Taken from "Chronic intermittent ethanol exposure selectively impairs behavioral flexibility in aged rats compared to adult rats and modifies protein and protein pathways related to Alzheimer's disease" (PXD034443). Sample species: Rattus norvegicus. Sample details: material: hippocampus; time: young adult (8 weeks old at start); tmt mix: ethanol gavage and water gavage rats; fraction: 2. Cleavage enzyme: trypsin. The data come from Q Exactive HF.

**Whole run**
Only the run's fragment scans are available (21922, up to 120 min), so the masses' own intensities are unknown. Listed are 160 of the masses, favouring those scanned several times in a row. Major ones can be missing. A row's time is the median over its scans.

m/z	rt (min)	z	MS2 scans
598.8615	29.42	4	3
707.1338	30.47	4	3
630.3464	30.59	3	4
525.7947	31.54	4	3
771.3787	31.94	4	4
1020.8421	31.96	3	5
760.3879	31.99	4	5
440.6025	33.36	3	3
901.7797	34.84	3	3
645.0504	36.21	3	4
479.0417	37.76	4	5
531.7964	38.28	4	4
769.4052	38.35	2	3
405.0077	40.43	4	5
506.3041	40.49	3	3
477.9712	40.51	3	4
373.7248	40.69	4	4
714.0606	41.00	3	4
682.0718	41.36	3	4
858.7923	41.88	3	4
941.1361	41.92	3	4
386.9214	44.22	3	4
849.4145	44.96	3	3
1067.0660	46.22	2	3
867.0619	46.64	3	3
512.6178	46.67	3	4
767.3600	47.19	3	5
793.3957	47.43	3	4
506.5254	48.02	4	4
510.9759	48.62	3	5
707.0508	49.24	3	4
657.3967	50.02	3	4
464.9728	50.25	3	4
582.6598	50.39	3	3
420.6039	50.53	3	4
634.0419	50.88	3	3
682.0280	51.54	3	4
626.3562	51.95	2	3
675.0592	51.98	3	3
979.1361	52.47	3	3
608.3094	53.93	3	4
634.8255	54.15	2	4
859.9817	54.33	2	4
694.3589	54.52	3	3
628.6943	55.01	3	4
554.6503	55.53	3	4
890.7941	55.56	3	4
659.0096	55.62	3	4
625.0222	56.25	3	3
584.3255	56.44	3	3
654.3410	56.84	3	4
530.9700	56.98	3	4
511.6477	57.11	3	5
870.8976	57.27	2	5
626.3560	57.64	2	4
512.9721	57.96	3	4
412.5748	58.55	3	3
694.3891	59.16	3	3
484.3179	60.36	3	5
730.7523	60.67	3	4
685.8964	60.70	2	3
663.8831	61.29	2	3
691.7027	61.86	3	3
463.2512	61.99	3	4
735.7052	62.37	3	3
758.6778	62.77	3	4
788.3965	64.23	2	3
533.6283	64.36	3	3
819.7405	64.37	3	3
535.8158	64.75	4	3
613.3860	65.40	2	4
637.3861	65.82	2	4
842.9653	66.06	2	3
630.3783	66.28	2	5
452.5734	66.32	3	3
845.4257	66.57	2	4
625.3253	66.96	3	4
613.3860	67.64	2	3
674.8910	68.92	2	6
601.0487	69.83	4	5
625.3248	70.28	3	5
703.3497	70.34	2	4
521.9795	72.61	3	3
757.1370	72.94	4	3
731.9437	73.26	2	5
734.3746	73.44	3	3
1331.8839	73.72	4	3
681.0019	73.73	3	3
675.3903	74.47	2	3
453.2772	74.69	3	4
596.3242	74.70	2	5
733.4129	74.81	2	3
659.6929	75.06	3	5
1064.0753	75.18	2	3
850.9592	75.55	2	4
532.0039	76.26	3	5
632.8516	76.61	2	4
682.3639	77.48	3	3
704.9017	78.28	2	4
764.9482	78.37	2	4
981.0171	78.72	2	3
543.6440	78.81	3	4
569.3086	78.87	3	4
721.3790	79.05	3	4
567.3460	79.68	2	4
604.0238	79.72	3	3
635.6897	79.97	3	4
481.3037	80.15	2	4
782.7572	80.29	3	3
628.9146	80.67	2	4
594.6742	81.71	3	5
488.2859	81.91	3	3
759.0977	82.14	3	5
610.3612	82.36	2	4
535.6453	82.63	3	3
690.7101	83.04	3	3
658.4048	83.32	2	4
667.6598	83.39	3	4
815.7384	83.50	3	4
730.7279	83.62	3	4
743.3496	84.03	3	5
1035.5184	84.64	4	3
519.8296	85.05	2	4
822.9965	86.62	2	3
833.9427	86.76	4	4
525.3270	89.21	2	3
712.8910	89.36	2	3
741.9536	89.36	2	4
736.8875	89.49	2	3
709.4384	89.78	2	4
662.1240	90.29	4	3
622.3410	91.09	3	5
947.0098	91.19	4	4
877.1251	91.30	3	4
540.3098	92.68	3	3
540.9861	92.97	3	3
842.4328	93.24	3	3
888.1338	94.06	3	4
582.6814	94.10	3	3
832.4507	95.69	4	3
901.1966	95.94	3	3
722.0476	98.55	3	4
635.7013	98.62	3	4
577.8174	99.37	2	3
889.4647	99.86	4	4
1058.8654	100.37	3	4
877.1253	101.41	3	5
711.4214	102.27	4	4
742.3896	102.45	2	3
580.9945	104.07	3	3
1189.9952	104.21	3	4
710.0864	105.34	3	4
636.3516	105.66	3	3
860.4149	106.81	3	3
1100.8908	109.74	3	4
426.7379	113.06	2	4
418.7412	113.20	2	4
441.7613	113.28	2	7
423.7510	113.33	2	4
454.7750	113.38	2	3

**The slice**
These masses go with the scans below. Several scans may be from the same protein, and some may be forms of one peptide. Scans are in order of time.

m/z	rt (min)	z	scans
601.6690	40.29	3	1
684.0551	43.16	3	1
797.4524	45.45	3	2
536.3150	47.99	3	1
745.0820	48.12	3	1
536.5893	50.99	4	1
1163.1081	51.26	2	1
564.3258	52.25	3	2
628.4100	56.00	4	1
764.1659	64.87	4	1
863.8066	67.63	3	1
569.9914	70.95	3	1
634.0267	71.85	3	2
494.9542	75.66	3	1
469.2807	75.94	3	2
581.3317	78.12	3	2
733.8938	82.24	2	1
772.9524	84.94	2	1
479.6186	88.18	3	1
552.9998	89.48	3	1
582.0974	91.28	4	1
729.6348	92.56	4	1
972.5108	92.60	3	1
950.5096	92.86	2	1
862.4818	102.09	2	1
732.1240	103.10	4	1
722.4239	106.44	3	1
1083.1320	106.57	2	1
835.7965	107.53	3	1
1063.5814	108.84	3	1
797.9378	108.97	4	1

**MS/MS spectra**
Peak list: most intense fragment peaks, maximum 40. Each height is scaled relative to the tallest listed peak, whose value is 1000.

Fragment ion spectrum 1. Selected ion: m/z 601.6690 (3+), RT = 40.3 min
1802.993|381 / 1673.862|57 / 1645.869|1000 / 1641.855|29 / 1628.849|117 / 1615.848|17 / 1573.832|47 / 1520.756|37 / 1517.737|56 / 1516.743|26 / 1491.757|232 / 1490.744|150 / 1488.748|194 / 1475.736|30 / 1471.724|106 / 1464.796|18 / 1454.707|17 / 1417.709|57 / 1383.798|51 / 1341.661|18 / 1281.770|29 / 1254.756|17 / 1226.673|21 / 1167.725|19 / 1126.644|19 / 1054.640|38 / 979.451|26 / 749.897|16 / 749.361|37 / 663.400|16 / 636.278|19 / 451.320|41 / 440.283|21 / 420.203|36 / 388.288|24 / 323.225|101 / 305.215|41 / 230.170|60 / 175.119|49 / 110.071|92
Top candidate: [+304.2071]-SK[+304.2071]TEISEMNR, probability 0.90
From: Keratin, type II cytoskeletal 8 (Krt8, Q10758) (or a close relative)
Ion assignments: 175.12 [y1], 420.20 [y3], 636.28 [y5], 749.36 [y6], 979.45 [y8], 1054.64 [b4], 1167.73 [b5], 1254.76 [b6], 1383.80 [b7], 1802.99 [precursor], 305.22 [tag ion]

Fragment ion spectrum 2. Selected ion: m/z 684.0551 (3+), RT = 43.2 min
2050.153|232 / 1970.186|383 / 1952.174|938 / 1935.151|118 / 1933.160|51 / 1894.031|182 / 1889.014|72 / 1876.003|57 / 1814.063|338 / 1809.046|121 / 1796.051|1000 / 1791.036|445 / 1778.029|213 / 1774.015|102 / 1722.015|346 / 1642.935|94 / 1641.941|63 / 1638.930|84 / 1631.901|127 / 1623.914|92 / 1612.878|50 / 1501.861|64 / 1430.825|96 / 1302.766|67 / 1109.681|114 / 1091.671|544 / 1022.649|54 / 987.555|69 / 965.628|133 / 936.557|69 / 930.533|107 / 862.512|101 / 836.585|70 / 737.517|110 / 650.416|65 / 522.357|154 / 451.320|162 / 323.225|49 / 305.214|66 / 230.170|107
Top candidate: [+304.2071]-K[+304.2071]VEGS[+79.9663]PNQAK[+304.2071], probability 0.99
From: Ribosome-binding protein 1 (Rrbp1, F1M853)
Ion assignments: 451.32 [y1], 522.36 [y2], 650.42 [y3], 737.52 [b1], 836.59 [b2], 965.63 [b3], 1022.65 [b4], 930.53 [y6-H3PO4], 987.56 [y7-H3PO4], 1091.67 [b5-H3PO4], 1302.77 [b7-H3PO4], 1430.83 [b8-H3PO4], 1501.86 [b9-H3PO4], 2050.15 [precursor], 305.21 [tag ion]

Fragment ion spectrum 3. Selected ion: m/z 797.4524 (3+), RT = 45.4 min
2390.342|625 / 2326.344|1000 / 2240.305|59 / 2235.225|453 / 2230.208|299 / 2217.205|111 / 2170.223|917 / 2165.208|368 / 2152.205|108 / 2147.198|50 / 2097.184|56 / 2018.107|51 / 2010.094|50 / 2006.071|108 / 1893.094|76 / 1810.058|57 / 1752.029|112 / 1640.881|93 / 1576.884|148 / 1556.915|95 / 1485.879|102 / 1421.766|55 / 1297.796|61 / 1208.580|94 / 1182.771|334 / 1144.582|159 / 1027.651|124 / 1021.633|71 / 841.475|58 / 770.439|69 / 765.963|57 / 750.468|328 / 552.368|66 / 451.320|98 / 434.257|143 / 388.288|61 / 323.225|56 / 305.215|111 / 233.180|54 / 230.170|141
Top candidate: [+304.2071]-EM[+15.9949]GPVASTDK[+304.2071]PTTK[+304.2071], probability 0.99
From: protein-tyrosine-phosphatase (Ptprt, A0ABK0M3K7)
Ion assignments: 451.32 [y1], 552.37 [y2], 750.47 [y4], 1182.77 [y5], 1297.80 [y6], 1485.88 [y8], 1556.92 [y9], 1810.06 [y12], 434.26 [b1], 1208.58 [b9], 1640.88 [b10], 1893.09 [y13-CH4SO], 770.44 [b5-CH4SO], 841.48 [b6-CH4SO], 1144.58 [b9-CH4SO], 1576.88 [b10-CH4SO], 2390.34 [precursor], 305.22 [tag ion]

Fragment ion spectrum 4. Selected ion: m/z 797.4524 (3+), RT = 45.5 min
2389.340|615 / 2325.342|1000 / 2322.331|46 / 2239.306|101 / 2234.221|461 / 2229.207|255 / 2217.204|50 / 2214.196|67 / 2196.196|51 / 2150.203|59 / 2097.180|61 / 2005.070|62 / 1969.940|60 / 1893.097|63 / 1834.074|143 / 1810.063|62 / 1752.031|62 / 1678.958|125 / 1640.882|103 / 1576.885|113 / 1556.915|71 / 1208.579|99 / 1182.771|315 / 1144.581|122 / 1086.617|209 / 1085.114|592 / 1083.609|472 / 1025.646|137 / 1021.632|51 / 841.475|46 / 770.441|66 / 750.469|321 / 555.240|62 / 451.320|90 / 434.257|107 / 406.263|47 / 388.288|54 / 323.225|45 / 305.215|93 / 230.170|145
Same precursor as scan 3 and at about the same time. Recurring here: that scan's b1, b9, b10, y1, y4, y5, y9 and y12.
Top candidate: [+304.2071]-EM[+15.9949]GPVASTDK[+304.2071]PTTK[+304.2071], probability 0.90
From: protein-tyrosine-phosphatase (Ptprt, A0ABK0M3K7)
Ion assignments: 451.32 [y1], 750.47 [y4], 1182.77 [y5], 1556.92 [y9], 1810.06 [y12], 434.26 [b1], 1208.58 [b9], 1640.88 [b10], 770.44 [y9-NH3^2], 1893.10 [y13-CH4SO], 841.48 [b6-CH4SO], 1144.58 [b9-CH4SO], 1576.89 [b10-CH4SO], 406.26 [a1], 305.22 [tag ion]

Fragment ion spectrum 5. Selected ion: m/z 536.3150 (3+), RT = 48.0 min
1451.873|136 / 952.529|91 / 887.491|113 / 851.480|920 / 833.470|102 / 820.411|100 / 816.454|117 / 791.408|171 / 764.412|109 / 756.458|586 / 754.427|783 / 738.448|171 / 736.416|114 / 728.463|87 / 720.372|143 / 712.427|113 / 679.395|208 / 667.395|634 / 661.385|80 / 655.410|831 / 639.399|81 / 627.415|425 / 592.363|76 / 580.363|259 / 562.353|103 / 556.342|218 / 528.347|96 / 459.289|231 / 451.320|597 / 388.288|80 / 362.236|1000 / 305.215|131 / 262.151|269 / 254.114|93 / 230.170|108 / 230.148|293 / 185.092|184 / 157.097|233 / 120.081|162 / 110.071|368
Top candidate: [+304.2071]-GPPVTPSSEK[+304.2071], probability 0.99
From: Cytoplasmic linker associated protein 1 (Clasp1, F1LNQ9)
Ion assignments: 451.32 [y1], 580.36 [y2], 667.40 [y3], 754.43 [y4], 851.48 [y5], 952.53 [y6], 362.24 [b1], 459.29 [b2], 556.34 [b3], 655.41 [b4], 756.46 [b5], 562.35 [y2-H2O], 736.42 [y4-H2O], 833.47 [y5-H2O], 738.45 [b5-H2O], 528.35 [a3], 627.42 [a4], 728.46 [a5], 157.10 [internal PS-CO], 185.09 [internal PS], 305.22 [tag ion]

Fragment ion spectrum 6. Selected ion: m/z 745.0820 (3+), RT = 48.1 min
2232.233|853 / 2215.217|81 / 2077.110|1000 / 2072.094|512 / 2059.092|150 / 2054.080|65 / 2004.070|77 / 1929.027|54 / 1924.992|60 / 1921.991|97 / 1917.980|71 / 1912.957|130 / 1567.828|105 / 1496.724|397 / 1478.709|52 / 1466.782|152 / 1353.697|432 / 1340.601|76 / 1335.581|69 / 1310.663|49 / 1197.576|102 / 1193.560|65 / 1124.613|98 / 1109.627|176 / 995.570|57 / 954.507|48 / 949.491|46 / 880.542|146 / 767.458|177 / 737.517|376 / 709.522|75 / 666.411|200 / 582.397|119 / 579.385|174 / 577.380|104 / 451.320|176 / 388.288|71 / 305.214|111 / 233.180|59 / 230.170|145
Top candidate: [+304.2071]-K[+304.2071]PC[+57.0215]DEDLTSQK[+304.2071], probability 0.99
From: Disks large homolog 5 (Dlg5, A0A8I6GLX4)
Ion assignments: 451.32 [y1], 666.41 [y3], 767.46 [y4], 880.54 [y5], 995.57 [y6], 1124.61 [y7], 1496.72 [y10], 737.52 [b1], 1109.63 [b4], 1353.70 [b6], 1466.78 [b7], 1567.83 [b8], 1478.71 [y10-H2O], 709.52 [a1], 305.21 [tag ion]

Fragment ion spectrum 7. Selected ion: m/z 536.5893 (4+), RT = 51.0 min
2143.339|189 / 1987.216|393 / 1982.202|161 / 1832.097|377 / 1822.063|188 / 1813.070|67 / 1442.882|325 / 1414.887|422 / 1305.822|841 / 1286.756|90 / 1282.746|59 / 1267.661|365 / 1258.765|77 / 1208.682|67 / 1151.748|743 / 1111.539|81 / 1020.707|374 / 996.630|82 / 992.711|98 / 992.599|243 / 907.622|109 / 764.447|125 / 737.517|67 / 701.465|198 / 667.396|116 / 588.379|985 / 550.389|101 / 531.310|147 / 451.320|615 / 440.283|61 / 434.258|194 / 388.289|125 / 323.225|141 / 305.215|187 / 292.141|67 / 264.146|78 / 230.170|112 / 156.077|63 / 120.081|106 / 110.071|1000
Top candidate: [+304.2071]-K[+304.2071]IGIMPGHIHK[+304.2071], probability 0.99
From: Succinate--CoA ligase [ADP/GDP-forming] subunit alpha, mitochondrial (Suclg1, P13086)
Ion assignments: 451.32 [y1], 588.38 [y2], 701.47 [y3], 992.60 [y6], 737.52 [b1], 907.62 [b3], 1020.71 [b4], 1151.75 [b5], 1305.82 [b7], 1442.88 [b8], 992.71 [a4], 1414.89 [a8], 2143.34 [precursor], 292.14 [internal PGH], 110.07 [imm(H)], 305.22 [tag ion]

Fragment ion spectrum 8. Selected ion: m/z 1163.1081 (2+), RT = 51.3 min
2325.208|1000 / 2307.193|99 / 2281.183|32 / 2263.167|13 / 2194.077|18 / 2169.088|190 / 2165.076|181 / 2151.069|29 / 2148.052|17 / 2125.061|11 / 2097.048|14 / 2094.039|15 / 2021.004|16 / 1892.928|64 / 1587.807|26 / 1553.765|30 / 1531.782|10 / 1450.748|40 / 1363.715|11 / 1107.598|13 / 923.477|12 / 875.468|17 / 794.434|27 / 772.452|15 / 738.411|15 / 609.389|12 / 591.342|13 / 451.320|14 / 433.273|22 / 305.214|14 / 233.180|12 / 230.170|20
Top candidate: [+304.2071]-QGTFHSQQALEYGTK[+304.2071] with a sodium ion in place of a proton (+21.982 Da) (unlocalised), probability 0.90
From: Succinate--CoA ligase [ADP/GDP-forming] subunit alpha, mitochondrial (Suclg1, P13086)
Ion assignments: 451.32 [y1], 609.39 [y3], 772.45 [y4], 923.48 [y5], 1107.60 [y7], 1363.72 [y9], 1450.75 [y10], 1587.81 [y11], 1892.93 [y14], 433.27 [b1], 591.34 [b3], 738.41 [b4], 875.47 [b5], 1553.77 [b11], 2325.21 [precursor], 305.21 [tag ion]

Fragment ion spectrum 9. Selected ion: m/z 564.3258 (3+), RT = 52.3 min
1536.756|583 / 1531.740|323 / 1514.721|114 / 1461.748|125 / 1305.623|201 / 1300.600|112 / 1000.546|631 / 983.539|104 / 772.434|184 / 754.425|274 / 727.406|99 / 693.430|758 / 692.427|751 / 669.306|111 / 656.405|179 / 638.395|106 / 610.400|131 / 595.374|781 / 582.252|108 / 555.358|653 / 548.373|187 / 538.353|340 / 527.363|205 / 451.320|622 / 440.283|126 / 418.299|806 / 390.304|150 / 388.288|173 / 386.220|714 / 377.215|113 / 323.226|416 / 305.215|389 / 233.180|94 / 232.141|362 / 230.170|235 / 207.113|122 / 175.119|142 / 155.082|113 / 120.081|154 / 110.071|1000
Top candidate: [+304.2071]-LHTDLDPGSK[+304.2071], probability 0.99
From: Cadherin-8 (Cdh8, O54800)
Ion assignments: 451.32 [y1], 538.35 [y2], 595.37 [y3], 692.43 [y4], 418.30 [b1], 555.36 [b2], 656.41 [b3], 386.22 [b4^2], 638.40 [b3-H2O], 377.22 [b4-H2O^2], 390.30 [a1], 527.36 [a2], 155.08 [internal PG], 110.07 [imm(H)], 305.22 [tag ion]

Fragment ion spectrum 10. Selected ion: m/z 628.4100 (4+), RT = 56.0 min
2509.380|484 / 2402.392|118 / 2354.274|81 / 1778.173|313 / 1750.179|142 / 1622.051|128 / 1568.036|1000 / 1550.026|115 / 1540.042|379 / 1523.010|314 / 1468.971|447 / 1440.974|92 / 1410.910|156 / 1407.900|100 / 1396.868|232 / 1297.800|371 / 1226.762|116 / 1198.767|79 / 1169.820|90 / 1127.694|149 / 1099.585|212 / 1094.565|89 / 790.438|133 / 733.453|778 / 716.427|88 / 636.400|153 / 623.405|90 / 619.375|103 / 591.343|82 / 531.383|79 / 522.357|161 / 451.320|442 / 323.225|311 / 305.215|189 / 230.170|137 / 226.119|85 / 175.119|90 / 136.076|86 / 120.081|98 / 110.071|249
Top candidate: [+304.2071]-K[+304.2071]K[+304.2071]PTTVPLPQGK[+304.2071], probability 0.99
From: SEC63 homolog, protein translocation regulator (Sec63, A0A8I5ZYJ9)
Ion assignments: 451.32 [y1], 636.40 [y3], 733.45 [y4], 1169.82 [b2], 1468.97 [b5], 1568.04 [b6], 1778.17 [b8], 619.38 [y3-NH3], 716.43 [y4-NH3], 1550.03 [b6-H2O], 1440.97 [a5], 1540.04 [a6], 1750.18 [a8], 226.12 [internal PQ], 305.22 [tag ion]

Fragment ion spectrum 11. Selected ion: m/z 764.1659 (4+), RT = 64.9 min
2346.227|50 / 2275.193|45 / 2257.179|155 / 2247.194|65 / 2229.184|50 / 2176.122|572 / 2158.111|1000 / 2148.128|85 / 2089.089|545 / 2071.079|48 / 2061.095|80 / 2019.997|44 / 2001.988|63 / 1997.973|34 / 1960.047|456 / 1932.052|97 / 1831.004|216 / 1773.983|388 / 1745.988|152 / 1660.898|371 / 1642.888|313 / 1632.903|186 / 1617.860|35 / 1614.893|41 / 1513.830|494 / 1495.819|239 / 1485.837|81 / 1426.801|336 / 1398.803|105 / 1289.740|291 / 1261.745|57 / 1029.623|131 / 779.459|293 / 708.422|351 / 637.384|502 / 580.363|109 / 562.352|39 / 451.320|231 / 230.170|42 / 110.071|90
Top candidate: [+304.2071]-EK[+304.2071]YPYHSFIGEESVAAGEK[+304.2071], probability 0.99
From: Inositol-1-monophosphatase (Impa1, F1M978)
Ion assignments: 451.32 [y1], 580.36 [y2], 637.38 [y3], 708.42 [y4], 779.46 [y5], 1029.62 [b3], 1289.74 [b5], 1426.80 [b6], 1513.83 [b7], 1660.90 [b8], 1773.98 [b9], 1831.00 [b10], 1960.05 [b11], 2089.09 [b12], 2176.12 [b13], 2275.19 [b14], 2346.23 [b15], 562.35 [y2-H2O], 1495.82 [b7-H2O], 1642.89 [b8-H2O], 2071.08 [b12-H2O], 2158.11 [b13-H2O], 2257.18 [b14-H2O], 1261.75 [a5], 1398.80 [a6], 1485.84 [a7], 1632.90 [a8], 1745.99 [a9], 1932.05 [a11], 2061.10 [a12], 2148.13 [a13], 2247.19 [a14], 110.07 [imm(H)]

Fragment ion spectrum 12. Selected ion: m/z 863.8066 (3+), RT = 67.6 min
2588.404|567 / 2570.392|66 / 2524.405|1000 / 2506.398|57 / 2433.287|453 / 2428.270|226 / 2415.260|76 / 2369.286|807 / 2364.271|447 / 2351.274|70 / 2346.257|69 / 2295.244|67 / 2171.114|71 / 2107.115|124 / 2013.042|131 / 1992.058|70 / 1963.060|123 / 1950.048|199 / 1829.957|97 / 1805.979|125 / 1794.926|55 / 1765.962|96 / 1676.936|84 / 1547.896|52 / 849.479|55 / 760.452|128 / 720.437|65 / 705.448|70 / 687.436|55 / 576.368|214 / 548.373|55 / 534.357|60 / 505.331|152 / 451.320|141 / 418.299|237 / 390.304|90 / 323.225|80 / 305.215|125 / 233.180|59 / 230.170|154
Top candidate: [+304.2071]-ISAPSPEEK[+304.2071]EEWM[+15.9949]K[+304.2071], probability 0.99
From: Cytohesin-3 (Cyth3, P97696)
Ion assignments: 451.32 [y1], 1829.96 [y9], 418.30 [b1], 505.33 [b2], 576.37 [b3], 760.45 [b5], 1547.90 [b9], 1676.94 [b10], 1805.98 [b11], 1992.06 [b12], 534.36 [y2-CH4SO], 720.44 [y3-CH4SO], 849.48 [y4-CH4SO], 1765.96 [y9-CH4SO], 1950.05 [y11-CH4SO], 390.30 [a1], 548.37 [a3], 305.22 [tag ion]

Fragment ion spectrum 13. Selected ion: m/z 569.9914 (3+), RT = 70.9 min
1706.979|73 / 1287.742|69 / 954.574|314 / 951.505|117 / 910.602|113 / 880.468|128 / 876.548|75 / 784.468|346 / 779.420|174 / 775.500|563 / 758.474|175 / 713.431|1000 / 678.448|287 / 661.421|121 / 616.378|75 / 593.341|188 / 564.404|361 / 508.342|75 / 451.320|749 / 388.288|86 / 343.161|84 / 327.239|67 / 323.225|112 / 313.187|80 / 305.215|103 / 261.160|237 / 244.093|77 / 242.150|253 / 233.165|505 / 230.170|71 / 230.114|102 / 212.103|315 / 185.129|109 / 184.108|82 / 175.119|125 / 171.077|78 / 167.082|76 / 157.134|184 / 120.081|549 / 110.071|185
Top candidate: FIVDQTQTPNLK[+304.2071], probability 0.99
From: Cytoplasmic linker associated protein 1 (Clasp1, F1LNQ9)
Ion assignments: 451.32 [y1], 564.40 [y2], 678.45 [y3], 775.50 [y4], 876.55 [y5], 261.16 [b2], 661.42 [y3-NH3], 758.47 [y4-NH3], 233.17 [a2], 184.11 [internal PN-CO], 212.10 [internal PN], 230.11 [internal QT], 244.09 [internal DQ], 343.16 [internal VDQ], 120.08 [imm(F)], 305.22 [tag ion]

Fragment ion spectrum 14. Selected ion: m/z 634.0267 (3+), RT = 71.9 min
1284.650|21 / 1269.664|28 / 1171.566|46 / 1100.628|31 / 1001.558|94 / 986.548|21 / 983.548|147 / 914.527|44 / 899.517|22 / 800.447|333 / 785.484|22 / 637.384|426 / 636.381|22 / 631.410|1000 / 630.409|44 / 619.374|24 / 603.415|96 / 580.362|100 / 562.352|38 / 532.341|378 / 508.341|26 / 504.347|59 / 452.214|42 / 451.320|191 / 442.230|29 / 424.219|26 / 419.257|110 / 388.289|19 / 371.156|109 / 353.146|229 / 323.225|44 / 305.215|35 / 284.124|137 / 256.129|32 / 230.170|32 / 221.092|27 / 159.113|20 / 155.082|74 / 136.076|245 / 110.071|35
Top candidate: [+304.2071]-NLVPGESVYGEK[+304.2071], probability 0.99
From: rRNA 2'-O-methyltransferase fibrillarin (Fbl, P22509)
Ion assignments: 451.32 [y1], 580.36 [y2], 637.38 [y3], 800.45 [y4], 899.52 [y5], 986.55 [y6], 1269.66 [y9], 419.26 [b1], 532.34 [b2], 631.41 [b3], 785.48 [b5], 914.53 [b6], 1001.56 [b7], 1100.63 [b8], 562.35 [y2-H2O], 619.37 [y3-H2O], 983.55 [b7-H2O], 504.35 [a2], 603.42 [a3], 155.08 [internal PG], 221.09 [internal YG], 284.12 [internal PGE], 371.16 [internal PGES], 136.08 [imm(Y)], 305.22 [tag ion]

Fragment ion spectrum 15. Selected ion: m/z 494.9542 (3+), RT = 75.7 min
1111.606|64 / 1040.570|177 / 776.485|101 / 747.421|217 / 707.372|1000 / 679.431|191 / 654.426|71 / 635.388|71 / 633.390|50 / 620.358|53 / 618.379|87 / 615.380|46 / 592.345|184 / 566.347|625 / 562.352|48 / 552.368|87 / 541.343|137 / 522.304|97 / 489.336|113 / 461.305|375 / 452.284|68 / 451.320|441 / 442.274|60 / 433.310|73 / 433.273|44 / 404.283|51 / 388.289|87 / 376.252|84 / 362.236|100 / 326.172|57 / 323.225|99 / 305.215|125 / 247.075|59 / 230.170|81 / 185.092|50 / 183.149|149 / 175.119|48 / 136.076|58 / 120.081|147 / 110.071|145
Top candidate: [+304.2071]-GVMDPLDK[+304.2071], probability 0.99
From: Bridge-like lipid transfer protein family member 1 (Bltp1, F1LVK0)
Ion assignments: 451.32 [y1], 566.35 [y2], 679.43 [y3], 776.49 [y4], 362.24 [b1], 461.31 [b2], 592.35 [b3], 707.37 [b4], 433.31 [a2], 247.08 [internal MD], 326.17 [internal DPL], 305.22 [tag ion]

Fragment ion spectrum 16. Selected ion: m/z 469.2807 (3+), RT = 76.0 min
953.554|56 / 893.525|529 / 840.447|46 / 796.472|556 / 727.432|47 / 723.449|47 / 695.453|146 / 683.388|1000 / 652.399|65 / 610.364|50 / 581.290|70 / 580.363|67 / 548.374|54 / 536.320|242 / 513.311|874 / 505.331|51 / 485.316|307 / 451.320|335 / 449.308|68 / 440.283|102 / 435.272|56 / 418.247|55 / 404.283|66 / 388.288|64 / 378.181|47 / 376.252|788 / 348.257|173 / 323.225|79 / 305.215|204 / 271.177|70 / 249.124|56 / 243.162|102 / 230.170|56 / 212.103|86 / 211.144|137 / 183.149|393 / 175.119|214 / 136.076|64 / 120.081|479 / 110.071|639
Top candidate: [+304.2071]-AHPLFTFLR, probability 0.99
From: Glutathione peroxidase 1 (Gpx1, P04041)
Ion assignments: 175.12 [y1], 435.27 [y3], 536.32 [y4], 683.39 [y5], 796.47 [y6], 893.53 [y7], 376.25 [b1], 513.31 [b2], 610.36 [b3], 723.45 [b4], 271.18 [y2-NH3], 418.25 [y3-NH3], 953.55 [b6-H2O], 348.26 [a1], 485.32 [a2], 695.45 [a4], 183.15 [internal PL-CO], 211.14 [internal PL], 249.12 [internal FT], 110.07 [imm(H)], 120.08 [imm(F)], 305.22 [tag ion]

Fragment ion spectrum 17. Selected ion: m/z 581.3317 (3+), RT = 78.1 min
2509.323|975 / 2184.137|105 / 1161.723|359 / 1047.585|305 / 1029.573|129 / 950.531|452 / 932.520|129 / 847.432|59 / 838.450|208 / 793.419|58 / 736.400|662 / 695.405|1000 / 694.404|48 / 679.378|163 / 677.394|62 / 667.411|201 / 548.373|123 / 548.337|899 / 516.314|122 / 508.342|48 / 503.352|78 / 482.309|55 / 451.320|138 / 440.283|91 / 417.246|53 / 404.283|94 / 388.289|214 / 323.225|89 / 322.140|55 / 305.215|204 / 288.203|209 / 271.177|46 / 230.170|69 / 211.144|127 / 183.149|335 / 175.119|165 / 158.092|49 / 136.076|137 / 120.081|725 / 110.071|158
Top candidate: K[+304.2071]DFPLTGYVELR, probability 0.70; alternatively [+304.2071]-KDFPLTGYVELR, probability 0.30
The doubt is over which residue is modified.
From: NADH dehydrogenase [ubiquinone] iron-sulfur protein 3, mitochondrial (Ndufs3, D3ZG43)
Ion assignments for the leading candidate: 175.12 [y1], 288.20 [y2], 417.25 [y3], 516.31 [y4], 679.38 [y5], 736.40 [y6], 950.53 [y8], 1047.59 [y9], 548.34 [b2], 695.41 [b3], 158.09 [y1-NH3], 271.18 [y2-NH3], 932.52 [y8-H2O], 1029.57 [y9-H2O], 677.39 [b3-H2O], 667.41 [a3], 183.15 [internal PL-CO], 211.14 [internal PL], 322.14 [internal TGY], 120.08 [imm(F)], 136.08 [imm(Y)], 305.22 [tag ion]

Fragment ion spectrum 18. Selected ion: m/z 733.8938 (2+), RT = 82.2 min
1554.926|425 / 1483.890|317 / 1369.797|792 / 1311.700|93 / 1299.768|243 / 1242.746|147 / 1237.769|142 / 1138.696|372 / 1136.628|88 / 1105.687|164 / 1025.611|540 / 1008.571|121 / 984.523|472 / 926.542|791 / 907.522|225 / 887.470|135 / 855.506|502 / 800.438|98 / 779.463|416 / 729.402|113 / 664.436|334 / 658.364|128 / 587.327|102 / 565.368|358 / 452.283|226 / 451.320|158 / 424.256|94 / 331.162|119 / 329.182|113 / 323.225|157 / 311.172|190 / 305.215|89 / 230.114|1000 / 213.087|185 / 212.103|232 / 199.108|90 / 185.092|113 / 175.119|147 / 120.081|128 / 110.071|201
Top candidate: [+304.2071]-FIVDQTQTPN, probability 0.99
From: Cytoplasmic linker associated protein 1 (Clasp1, F1LNQ9)
Ion assignments: 230.11 [y2], 331.16 [y3], 452.28 [b1], 565.37 [b2], 664.44 [b3], 779.46 [b4], 907.52 [b5], 1008.57 [b6], 1136.63 [b7], 212.10 [y2-H2O], 213.09 [y2-NH3], 120.08 [imm(F)], 305.22 [tag ion]

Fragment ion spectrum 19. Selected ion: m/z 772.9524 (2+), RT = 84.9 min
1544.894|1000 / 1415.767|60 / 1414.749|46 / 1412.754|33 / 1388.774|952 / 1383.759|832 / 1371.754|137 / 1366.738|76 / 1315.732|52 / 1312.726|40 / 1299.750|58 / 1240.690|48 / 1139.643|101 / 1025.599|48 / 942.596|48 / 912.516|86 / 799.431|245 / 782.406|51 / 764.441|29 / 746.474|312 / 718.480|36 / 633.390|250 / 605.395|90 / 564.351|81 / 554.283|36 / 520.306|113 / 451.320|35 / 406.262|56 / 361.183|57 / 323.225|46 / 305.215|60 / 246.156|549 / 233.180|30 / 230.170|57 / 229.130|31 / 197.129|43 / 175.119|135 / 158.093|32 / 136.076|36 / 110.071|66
Top candidate: [+304.2071]-TNIIPVIEDAR, probability 0.50; alternatively [+304.2071]-TNIIPVLEDAR, probability 0.50
The I/L forms fit the peaks equally well.
From: rRNA 2'-O-methyltransferase fibrillarin (Fbl, P22509)
Ion assignments for the leading candidate: 175.12 [y1], 246.16 [y2], 361.18 [y3], 799.43 [y7], 912.52 [y8], 1025.60 [y9], 1139.64 [y10], 406.26 [b1], 520.31 [b2], 633.39 [b3], 746.47 [b4], 942.60 [b6], 1299.75 [b9], 158.09 [y1-NH3], 229.13 [y2-NH3], 782.41 [y7-NH3], 605.40 [a3], 718.48 [a4], 764.44 [precursor-NH3^2], 1544.89 [precursor], 554.28 [internal PVIED], 305.22 [tag ion]

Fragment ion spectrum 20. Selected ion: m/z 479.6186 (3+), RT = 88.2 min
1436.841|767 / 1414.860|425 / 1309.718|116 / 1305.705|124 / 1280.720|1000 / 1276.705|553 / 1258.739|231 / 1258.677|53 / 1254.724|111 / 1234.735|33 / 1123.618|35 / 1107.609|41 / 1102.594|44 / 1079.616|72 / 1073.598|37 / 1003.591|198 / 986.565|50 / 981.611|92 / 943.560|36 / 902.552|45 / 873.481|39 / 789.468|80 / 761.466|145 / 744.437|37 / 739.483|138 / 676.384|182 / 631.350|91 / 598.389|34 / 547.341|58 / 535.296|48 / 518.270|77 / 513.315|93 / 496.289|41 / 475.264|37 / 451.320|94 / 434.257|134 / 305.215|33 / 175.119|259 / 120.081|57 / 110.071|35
Top candidate: no reliable match

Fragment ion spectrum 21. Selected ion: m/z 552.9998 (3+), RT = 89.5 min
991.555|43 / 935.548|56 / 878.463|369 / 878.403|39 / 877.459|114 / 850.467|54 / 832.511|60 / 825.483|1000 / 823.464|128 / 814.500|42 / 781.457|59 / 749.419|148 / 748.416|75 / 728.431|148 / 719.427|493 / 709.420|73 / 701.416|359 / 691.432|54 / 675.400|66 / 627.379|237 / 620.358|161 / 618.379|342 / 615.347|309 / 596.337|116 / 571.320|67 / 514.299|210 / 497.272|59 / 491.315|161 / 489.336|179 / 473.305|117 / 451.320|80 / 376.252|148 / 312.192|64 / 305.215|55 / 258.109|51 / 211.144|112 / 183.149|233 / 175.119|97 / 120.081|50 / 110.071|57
Top candidate: [+304.2071]-ALETIPITPIER, probability 0.99
From: Bridge-like lipid transfer protein family member 1 (Bltp1, F1LVK0)
Ion assignments: 175.12 [y1], 514.30 [y4], 615.35 [y5], 728.43 [y6], 825.48 [y7], 376.25 [b1], 489.34 [b2], 618.38 [b3], 719.43 [b4], 832.51 [b5], 497.27 [y4-NH3], 701.42 [b4-H2O], 814.50 [b5-H2O], 691.43 [a4], 183.15 [internal IP-CO], 211.14 [internal IP], 312.19 [internal TIP], 305.22 [tag ion]

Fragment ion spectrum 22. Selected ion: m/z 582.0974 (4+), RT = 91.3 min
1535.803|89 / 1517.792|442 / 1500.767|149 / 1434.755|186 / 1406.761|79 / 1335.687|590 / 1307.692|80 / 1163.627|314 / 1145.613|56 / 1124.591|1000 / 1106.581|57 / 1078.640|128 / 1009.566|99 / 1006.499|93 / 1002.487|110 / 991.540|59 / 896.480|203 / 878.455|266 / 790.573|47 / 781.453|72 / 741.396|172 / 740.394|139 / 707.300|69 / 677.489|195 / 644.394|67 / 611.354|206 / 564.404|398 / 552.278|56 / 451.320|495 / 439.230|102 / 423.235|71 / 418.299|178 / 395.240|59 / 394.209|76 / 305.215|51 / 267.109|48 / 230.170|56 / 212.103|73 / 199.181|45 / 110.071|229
Top candidate: [+304.2071]-IPEHDLDPNVTIILK[+304.2071], probability 0.99
From: Ribosome-binding protein 1 (Rrbp1, F1M853)
Ion assignments: 451.32 [y1], 564.40 [y2], 677.49 [y3], 790.57 [y4], 418.30 [b1], 644.39 [b3], 781.45 [b4], 896.48 [b5], 1009.57 [b6], 1124.59 [b7], 1335.69 [b9], 1434.76 [b10], 1535.80 [b11], 1106.58 [b7-H2O], 1517.79 [b11-H2O], 1307.69 [a9], 1406.76 [a10], 212.10 [internal PN], 267.11 [internal EH], 707.30 [internal PEHDLD], 110.07 [imm(H)], 305.22 [tag ion]

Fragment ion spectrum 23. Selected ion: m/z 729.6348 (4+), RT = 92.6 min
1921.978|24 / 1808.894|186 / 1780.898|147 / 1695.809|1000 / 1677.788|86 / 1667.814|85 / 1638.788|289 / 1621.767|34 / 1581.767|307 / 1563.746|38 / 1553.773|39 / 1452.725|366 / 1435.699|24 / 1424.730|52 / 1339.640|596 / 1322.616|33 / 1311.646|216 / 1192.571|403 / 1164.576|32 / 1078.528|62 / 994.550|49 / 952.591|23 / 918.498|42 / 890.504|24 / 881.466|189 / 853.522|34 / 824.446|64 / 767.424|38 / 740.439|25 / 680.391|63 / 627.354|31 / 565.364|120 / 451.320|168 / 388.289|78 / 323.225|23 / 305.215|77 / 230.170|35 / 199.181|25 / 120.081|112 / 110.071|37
Top candidate: [+304.2071]-RDENVC[+57.0215]NFLEGGLLIGGSDNK[+304.2071], probability 0.99
From: Adaptor related protein complex 3 subunit sigma 1 (Ap3s1, G3V9Y9)
Ion assignments: 451.32 [y1], 565.36 [y2], 680.39 [y3], 767.42 [y4], 824.45 [y5], 881.47 [y6], 994.55 [y7], 918.50 [b5], 1078.53 [b6], 1192.57 [b7], 1339.64 [b8], 1452.73 [b9], 1581.77 [b10], 1638.79 [b11], 1695.81 [b12], 1808.89 [b13], 1921.98 [b14], 1322.62 [b8-NH3], 1435.70 [b9-NH3], 1563.75 [b10-H2O], 1621.77 [b11-NH3], 1677.79 [b12-H2O], 890.50 [a5], 1164.58 [a7], 1311.65 [a8], 1424.73 [a9], 1553.77 [a10], 1667.81 [a12], 1780.90 [a13], 120.08 [imm(F)], 305.22 [tag ion]

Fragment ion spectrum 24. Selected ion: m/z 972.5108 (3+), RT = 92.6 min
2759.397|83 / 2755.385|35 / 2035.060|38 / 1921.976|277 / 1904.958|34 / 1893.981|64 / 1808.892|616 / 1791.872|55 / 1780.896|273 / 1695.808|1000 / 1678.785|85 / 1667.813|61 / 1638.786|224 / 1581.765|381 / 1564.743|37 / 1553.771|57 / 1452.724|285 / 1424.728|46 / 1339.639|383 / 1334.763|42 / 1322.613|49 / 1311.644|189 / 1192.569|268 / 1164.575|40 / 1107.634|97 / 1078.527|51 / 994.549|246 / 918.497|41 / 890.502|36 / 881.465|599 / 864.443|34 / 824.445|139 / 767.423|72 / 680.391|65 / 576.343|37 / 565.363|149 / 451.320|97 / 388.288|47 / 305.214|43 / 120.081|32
The same neutral mass as scan 23, at another charge and at about the same time. The peaks in common include scan 23's b14, y1, y2, y3, y4, y5, y6 and y7.
Top candidate: [+304.2071]-RDENVC[+57.0215]NFLEGGLLIGGSDNK[+304.2071], probability 0.99
From: Adaptor related protein complex 3 subunit sigma 1 (Ap3s1, G3V9Y9)
Ion assignments: 451.32 [y1], 565.36 [y2], 680.39 [y3], 767.42 [y4], 824.45 [y5], 881.47 [y6], 994.55 [y7], 1107.63 [y8], 1334.76 [y11], 576.34 [b2], 918.50 [b5], 1078.53 [b6], 1192.57 [b7], 1339.64 [b8], 1452.72 [b9], 1581.77 [b10], 1638.79 [b11], 1695.81 [b12], 1808.89 [b13], 1921.98 [b14], 2035.06 [b15], 864.44 [y6-NH3], 1322.61 [b8-NH3], 1564.74 [b10-NH3], 1678.79 [b12-NH3], 1791.87 [b13-NH3], 1904.96 [b14-NH3], 890.50 [a5], 1164.58 [a7], 1311.64 [a8], 1424.73 [a9], 1553.77 [a10], 1667.81 [a12], 1780.90 [a13], 1893.98 [a14], 120.08 [imm(F)], 305.21 [tag ion]

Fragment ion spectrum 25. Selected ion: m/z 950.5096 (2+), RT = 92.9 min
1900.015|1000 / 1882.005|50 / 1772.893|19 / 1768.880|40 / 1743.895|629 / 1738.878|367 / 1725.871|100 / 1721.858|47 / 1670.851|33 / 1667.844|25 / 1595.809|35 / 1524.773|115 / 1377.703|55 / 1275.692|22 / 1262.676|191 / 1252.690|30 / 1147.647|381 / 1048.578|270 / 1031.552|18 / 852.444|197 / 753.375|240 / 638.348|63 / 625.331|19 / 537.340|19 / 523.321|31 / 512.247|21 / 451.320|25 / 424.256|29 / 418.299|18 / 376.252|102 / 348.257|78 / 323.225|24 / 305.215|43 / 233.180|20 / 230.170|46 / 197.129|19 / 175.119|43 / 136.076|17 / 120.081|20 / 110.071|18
Top candidate: [+304.2071]-AFDDVPVVQIYSSR, probability 0.99
From: Cytoplasmic linker associated protein 1 (Clasp1, F1LNQ9)
Ion assignments: 175.12 [y1], 512.25 [y4], 625.33 [y5], 1262.68 [y11], 1377.70 [y12], 1524.77 [y13], 376.25 [b1], 523.32 [b2], 638.35 [b3], 753.38 [b4], 852.44 [b5], 1275.69 [b9], 1031.55 [y9-NH3], 348.26 [a1], 1900.02 [precursor], 197.13 [internal VP], 424.26 [internal PVVQ], 537.34 [internal PVVQI], 120.08 [imm(F)], 136.08 [imm(Y)], 305.22 [tag ion]

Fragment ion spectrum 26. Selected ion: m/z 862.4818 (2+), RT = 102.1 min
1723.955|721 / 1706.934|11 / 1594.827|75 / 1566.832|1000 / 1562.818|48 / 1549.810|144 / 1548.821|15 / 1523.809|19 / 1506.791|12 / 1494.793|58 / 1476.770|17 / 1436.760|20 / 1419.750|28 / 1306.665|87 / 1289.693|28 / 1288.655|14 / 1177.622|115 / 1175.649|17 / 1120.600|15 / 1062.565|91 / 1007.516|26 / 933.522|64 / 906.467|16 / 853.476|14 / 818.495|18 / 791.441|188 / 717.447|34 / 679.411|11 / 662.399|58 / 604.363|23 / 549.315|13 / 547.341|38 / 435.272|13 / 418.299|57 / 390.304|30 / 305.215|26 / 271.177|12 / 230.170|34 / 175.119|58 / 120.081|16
Top candidate: [+304.2071]-LEGLTDEINFLR, probability 0.99
From: Keratin, type II cytoskeletal 8 (Krt8, Q10758) (or a close relative)
Ion assignments: 175.12 [y1], 435.27 [y3], 549.32 [y4], 662.40 [y5], 791.44 [y6], 906.47 [y7], 1007.52 [y8], 1120.60 [y9], 1177.62 [y10], 1306.67 [y11], 418.30 [b1], 547.34 [b2], 604.36 [b3], 717.45 [b4], 818.50 [b5], 933.52 [b6], 1062.57 [b7], 1175.65 [b8], 1289.69 [b9], 1436.76 [b10], 271.18 [y2-NH3], 1288.66 [y11-H2O], 390.30 [a1], 853.48 [precursor-H2O^2], 1723.96 [precursor], 120.08 [imm(F)], 305.22 [tag ion]

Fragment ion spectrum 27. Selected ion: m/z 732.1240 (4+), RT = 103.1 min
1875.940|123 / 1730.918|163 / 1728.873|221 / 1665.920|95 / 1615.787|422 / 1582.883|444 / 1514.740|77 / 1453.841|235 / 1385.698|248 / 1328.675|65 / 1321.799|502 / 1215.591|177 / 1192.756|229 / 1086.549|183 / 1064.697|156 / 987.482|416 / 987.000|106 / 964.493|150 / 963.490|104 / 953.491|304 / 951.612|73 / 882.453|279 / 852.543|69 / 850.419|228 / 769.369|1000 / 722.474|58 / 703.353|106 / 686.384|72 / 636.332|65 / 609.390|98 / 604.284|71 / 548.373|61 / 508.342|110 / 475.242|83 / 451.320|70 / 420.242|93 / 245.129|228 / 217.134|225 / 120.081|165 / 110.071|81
Top candidate: [+304.2071]-DFSDLAPFITEGLEVHFVEHYR, probability 0.99
From: Lon protease homolog, mitochondrial (Lonp1, Q924S5)
Ion assignments: 475.24 [y3], 604.28 [y4], 703.35 [y5], 850.42 [y6], 987.48 [y7], 1086.55 [y8], 1215.59 [y9], 1328.68 [y10], 1385.70 [y11], 1514.74 [y12], 1615.79 [y13], 1728.87 [y14], 1875.94 [y15], 987.00 [y16^2], 420.24 [b1], 769.37 [b4], 882.45 [b5], 953.49 [b6], 636.33 [b3-H2O], 217.13 [internal PF-CO], 245.13 [internal PF], 110.07 [imm(H)], 120.08 [imm(F)]

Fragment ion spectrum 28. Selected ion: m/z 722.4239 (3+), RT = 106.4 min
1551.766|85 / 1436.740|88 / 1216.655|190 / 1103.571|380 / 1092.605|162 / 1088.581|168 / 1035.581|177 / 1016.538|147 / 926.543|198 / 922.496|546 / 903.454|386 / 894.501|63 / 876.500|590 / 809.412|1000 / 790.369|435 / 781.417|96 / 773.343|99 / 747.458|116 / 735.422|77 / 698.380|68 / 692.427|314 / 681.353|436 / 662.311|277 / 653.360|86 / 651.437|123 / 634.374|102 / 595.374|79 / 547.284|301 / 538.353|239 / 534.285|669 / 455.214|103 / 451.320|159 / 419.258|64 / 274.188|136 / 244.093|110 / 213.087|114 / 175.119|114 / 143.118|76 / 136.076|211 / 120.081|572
Top candidate: [+304.2071]-TIDIEPDIEALLSK[+304.2071], probability 0.99
From: Glutathione peroxidase 1 (Gpx1, P04041)
Ion assignments: 451.32 [y1], 538.35 [y2], 651.44 [y3], 634.37 [b3], 747.46 [b4], 876.50 [b5], 1088.58 [b7]

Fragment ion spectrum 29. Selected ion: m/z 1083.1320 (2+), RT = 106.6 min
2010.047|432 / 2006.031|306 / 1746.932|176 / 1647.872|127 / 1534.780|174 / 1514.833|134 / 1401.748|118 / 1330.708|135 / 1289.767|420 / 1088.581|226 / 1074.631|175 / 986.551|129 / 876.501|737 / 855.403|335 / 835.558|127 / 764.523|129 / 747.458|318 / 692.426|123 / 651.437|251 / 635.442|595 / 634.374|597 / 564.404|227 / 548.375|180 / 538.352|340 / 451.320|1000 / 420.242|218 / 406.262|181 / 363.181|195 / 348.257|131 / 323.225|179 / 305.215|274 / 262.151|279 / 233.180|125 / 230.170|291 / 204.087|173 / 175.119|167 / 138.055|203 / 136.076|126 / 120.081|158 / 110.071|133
Same neutral mass as scan 28, in a different charge state and at about the same time. Shared peaks include scan 28's b3, b4, b5, b7, y1, y2 and y3.
Top candidate: [+304.2071]-TIDIEPDIEALLSK[+304.2071], probability 0.99
From: Glutathione peroxidase 1 (Gpx1, P04041)
Ion assignments: 451.32 [y1], 538.35 [y2], 651.44 [y3], 764.52 [y4], 835.56 [y5], 1289.77 [y9], 406.26 [b1], 634.37 [b3], 747.46 [b4], 876.50 [b5], 1088.58 [b7], 1330.71 [b9], 1401.75 [b10], 1514.83 [b11], 305.22 [tag ion]

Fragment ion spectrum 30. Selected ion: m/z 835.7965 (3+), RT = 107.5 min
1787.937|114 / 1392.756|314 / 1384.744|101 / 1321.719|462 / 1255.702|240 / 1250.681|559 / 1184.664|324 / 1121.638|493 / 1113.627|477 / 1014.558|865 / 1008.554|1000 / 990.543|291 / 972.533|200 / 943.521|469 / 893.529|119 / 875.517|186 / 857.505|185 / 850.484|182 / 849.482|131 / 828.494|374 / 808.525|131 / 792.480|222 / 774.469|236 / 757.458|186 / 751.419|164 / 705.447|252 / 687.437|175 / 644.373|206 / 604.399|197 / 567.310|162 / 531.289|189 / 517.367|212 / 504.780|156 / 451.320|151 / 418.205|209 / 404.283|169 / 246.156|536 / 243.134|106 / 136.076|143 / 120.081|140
Top candidate: [+304.2071]-VLSTSTDLEAAVADALLLGDAR, probability 0.99
From: Cytoplasmic linker associated protein 1 (Clasp1, F1LNQ9)
Ion assignments: 246.16 [y2], 418.21 [y4], 531.29 [y5], 644.37 [y6], 757.46 [y7], 828.49 [y8], 943.52 [y9], 1014.56 [y10], 1113.63 [y11], 1184.66 [y12], 1255.70 [y13], 1384.74 [y14], 404.28 [b1], 517.37 [b2], 604.40 [b3], 705.45 [b4], 792.48 [b5], 893.53 [b6], 1008.55 [b7], 1121.64 [b8], 1250.68 [b9], 1321.72 [b10], 1392.76 [b11], 687.44 [b4-H2O], 774.47 [b5-H2O], 875.52 [b6-H2O], 990.54 [b7-H2O], 243.13 [internal LE]

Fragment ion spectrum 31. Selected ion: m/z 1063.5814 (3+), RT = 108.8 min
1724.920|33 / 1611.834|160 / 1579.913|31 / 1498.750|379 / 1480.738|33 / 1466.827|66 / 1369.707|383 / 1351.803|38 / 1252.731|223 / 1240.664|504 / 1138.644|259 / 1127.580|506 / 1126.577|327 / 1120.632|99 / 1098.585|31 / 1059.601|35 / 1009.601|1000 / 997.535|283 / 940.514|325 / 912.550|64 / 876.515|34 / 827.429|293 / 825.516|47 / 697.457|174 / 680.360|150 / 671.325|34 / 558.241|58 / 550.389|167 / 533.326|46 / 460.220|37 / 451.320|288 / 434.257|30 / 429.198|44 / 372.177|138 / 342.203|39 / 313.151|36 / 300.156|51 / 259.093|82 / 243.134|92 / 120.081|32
Top candidate: [+304.2071]-EVM[+15.9949]FLGELEEILDVIEPSQFVK[+304.2071], probability 0.99
From: Serine/threonine-protein phosphatase 2A 56 kDa regulatory subunit (Ppp2r5e, A0ABK0LBC2)
Ion assignments: 451.32 [y1], 550.39 [y2], 697.46 [y3], 825.52 [y4], 912.55 [y5], 1009.60 [y6], 1138.64 [y7], 434.26 [b1], 533.33 [b2], 680.36 [b3], 827.43 [b4], 940.51 [b5], 997.54 [b6], 1126.58 [b7], 1120.63 [y7-H2O], 876.52 [b5-CH4SO], 1098.59 [a7], 243.13 [internal EL], 259.09 [internal EE], 300.16 [internal LGE], 313.15 [internal PSQ], 342.20 [internal ILD], 372.18 [internal ELE], 429.20 [internal GELE], 460.22 [internal PSQF], 120.08 [imm(F)]

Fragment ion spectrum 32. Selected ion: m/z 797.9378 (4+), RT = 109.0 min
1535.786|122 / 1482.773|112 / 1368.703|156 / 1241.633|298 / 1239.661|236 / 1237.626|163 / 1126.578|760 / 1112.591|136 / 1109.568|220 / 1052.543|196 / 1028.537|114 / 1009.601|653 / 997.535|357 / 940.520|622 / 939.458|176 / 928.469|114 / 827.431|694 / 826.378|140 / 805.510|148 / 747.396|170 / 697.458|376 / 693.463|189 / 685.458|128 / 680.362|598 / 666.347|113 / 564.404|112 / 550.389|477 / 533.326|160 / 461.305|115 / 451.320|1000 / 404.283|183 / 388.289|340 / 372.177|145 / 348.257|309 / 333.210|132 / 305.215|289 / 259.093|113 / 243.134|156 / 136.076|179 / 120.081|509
The same neutral mass as scan 31, at another charge and at about the same time. The peaks in common include that scan's b4, b5, b6, b7, y1, y2, y3 and y6.
Top candidate: [+304.2071]-EVM[+15.9949]FLGELEEILDVIEPSQFVK[+304.2071], probability 0.98
From: Serine/threonine-protein phosphatase 2A 56 kDa regulatory subunit (Ppp2r5e, A0ABK0LBC2)
Ion assignments: 451.32 [y1], 550.39 [y2], 697.46 [y3], 1009.60 [y6], 533.33 [b2], 680.36 [b3], 827.43 [b4], 940.52 [b5], 997.54 [b6], 1126.58 [b7], 1239.66 [b8], 1368.70 [b9], 243.13 [internal EL], 259.09 [internal EE], 372.18 [internal ELE], 120.08 [imm(F)], 305.22 [tag ion]

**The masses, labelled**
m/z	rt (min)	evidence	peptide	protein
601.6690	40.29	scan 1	[+304.2071]-SK[+304.2071]TEISEMNR	Krt8 (or a close relative)
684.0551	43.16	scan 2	[+304.2071]-K[+304.2071]VEGS[+79.9663]PNQAK[+304.2071]	Rrbp1
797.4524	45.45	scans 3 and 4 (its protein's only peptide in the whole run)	[+304.2071]-EM[+15.9949]GPVASTDK[+304.2071]PTTK[+304.2071]	Ptprt (rests on one peptide)
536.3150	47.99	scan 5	[+304.2071]-GPPVTPSSEK[+304.2071]	Clasp1
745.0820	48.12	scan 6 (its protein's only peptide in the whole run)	[+304.2071]-K[+304.2071]PC[+57.0215]DEDLTSQK[+304.2071]	Dlg5 (rests on one peptide)
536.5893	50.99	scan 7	[+304.2071]-K[+304.2071]IGIMPGHIHK[+304.2071]	Suclg1
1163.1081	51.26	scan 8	[+304.2071]-QGTFHSQQALEYGTK[+304.2071] + a sodium ion in place of a proton (+21.982 Da) (site open)	Suclg1
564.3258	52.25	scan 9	[+304.2071]-LHTDLDPGSK[+304.2071]	Cdh8
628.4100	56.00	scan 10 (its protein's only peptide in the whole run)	[+304.2071]-K[+304.2071]K[+304.2071]PTTVPLPQGK[+304.2071]	Sec63 (rests on one peptide)
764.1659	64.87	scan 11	[+304.2071]-EK[+304.2071]YPYHSFIGEESVAAGEK[+304.2071]	Impa1
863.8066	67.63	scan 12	[+304.2071]-ISAPSPEEK[+304.2071]EEWM[+15.9949]K[+304.2071]	Cyth3
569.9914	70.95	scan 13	FIVDQTQTPNLK[+304.2071]	Clasp1
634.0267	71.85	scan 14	[+304.2071]-NLVPGESVYGEK[+304.2071]	Fbl
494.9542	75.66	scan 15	[+304.2071]-GVMDPLDK[+304.2071]	Bltp1
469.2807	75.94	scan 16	[+304.2071]-AHPLFTFLR	Gpx1
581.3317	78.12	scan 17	K[+304.2071]DFPLTGYVELR (site uncertain)	Ndufs3
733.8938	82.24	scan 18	[+304.2071]-FIVDQTQTPN	Clasp1
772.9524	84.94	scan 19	[+304.2071]-TNIIPVIEDAR (I or L uncertain)	Fbl
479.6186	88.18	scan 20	unlabelled	-
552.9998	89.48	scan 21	[+304.2071]-ALETIPITPIER	Bltp1
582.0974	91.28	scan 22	[+304.2071]-IPEHDLDPNVTIILK[+304.2071]	Rrbp1
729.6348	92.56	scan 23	[+304.2071]-RDENVC[+57.0215]NFLEGGLLIGGSDNK[+304.2071]	Ap3s1
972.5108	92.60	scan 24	[+304.2071]-RDENVC[+57.0215]NFLEGGLLIGGSDNK[+304.2071]	Ap3s1
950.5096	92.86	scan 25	[+304.2071]-AFDDVPVVQIYSSR	Clasp1
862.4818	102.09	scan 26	[+304.2071]-LEGLTDEINFLR	Krt8 (or a close relative)
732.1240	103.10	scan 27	[+304.2071]-DFSDLAPFITEGLEVHFVEHYR	Lonp1
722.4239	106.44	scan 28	[+304.2071]-TIDIEPDIEALLSK[+304.2071]	Gpx1
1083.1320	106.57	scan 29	[+304.2071]-TIDIEPDIEALLSK[+304.2071]	Gpx1
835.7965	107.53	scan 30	[+304.2071]-VLSTSTDLEAAVADALLLGDAR	Clasp1
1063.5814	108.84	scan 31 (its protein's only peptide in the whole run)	[+304.2071]-EVM[+15.9949]FLGELEEILDVIEPSQFVK[+304.2071]	Ppp2r5e (rests on one peptide)
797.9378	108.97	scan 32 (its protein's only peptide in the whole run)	[+304.2071]-EVM[+15.9949]FLGELEEILDVIEPSQFVK[+304.2071]	Ppp2r5e (rests on one peptide)

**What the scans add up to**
- Scans 1 and 26: 2 peptides of Keratin, type II cytoskeletal 8 (Krt8, Q10758). These scans cover residues 214-225 and 303-312 of its 483 residues.
- Scans 2 and 22: 2 peptides of Ribosome-binding protein 1 (Rrbp1, F1M853). These scans cover residues 83-97 and 631-640 of its 1453 residues.
- Scans 5, 13, 18, 25 and 30: 5 peptides of Cytoplasmic linker associated protein 1 (Clasp1, F1LNQ9). These scans cover residues 305-318, 716-725, 802-823 and 1022-1033 of its 1578 residues.
- Scans 7 and 8: 2 peptides of Succinate--CoA ligase [ADP/GDP-forming] subunit alpha, mitochondrial (Suclg1, P13086). These scans cover residues 67-81 and 182-192 of its 346 residues.
- Scans 14 and 19: 2 peptides of rRNA 2'-O-methyltransferase fibrillarin (Fbl, P22509). These scans cover residues 116-127 and 214-224 of its 327 residues.
- Scans 15 and 21: 2 peptides of Bridge-like lipid transfer protein family member 1 (Bltp1, F1LVK0). These scans cover residues 4025-4036 and 5008-5015 of its 5042 residues.
- Scans 16, 28 and 29: 2 peptides of Glutathione peroxidase 1 (Gpx1, P04041). These scans cover residues 120-128 and 183-196 of its 201 residues.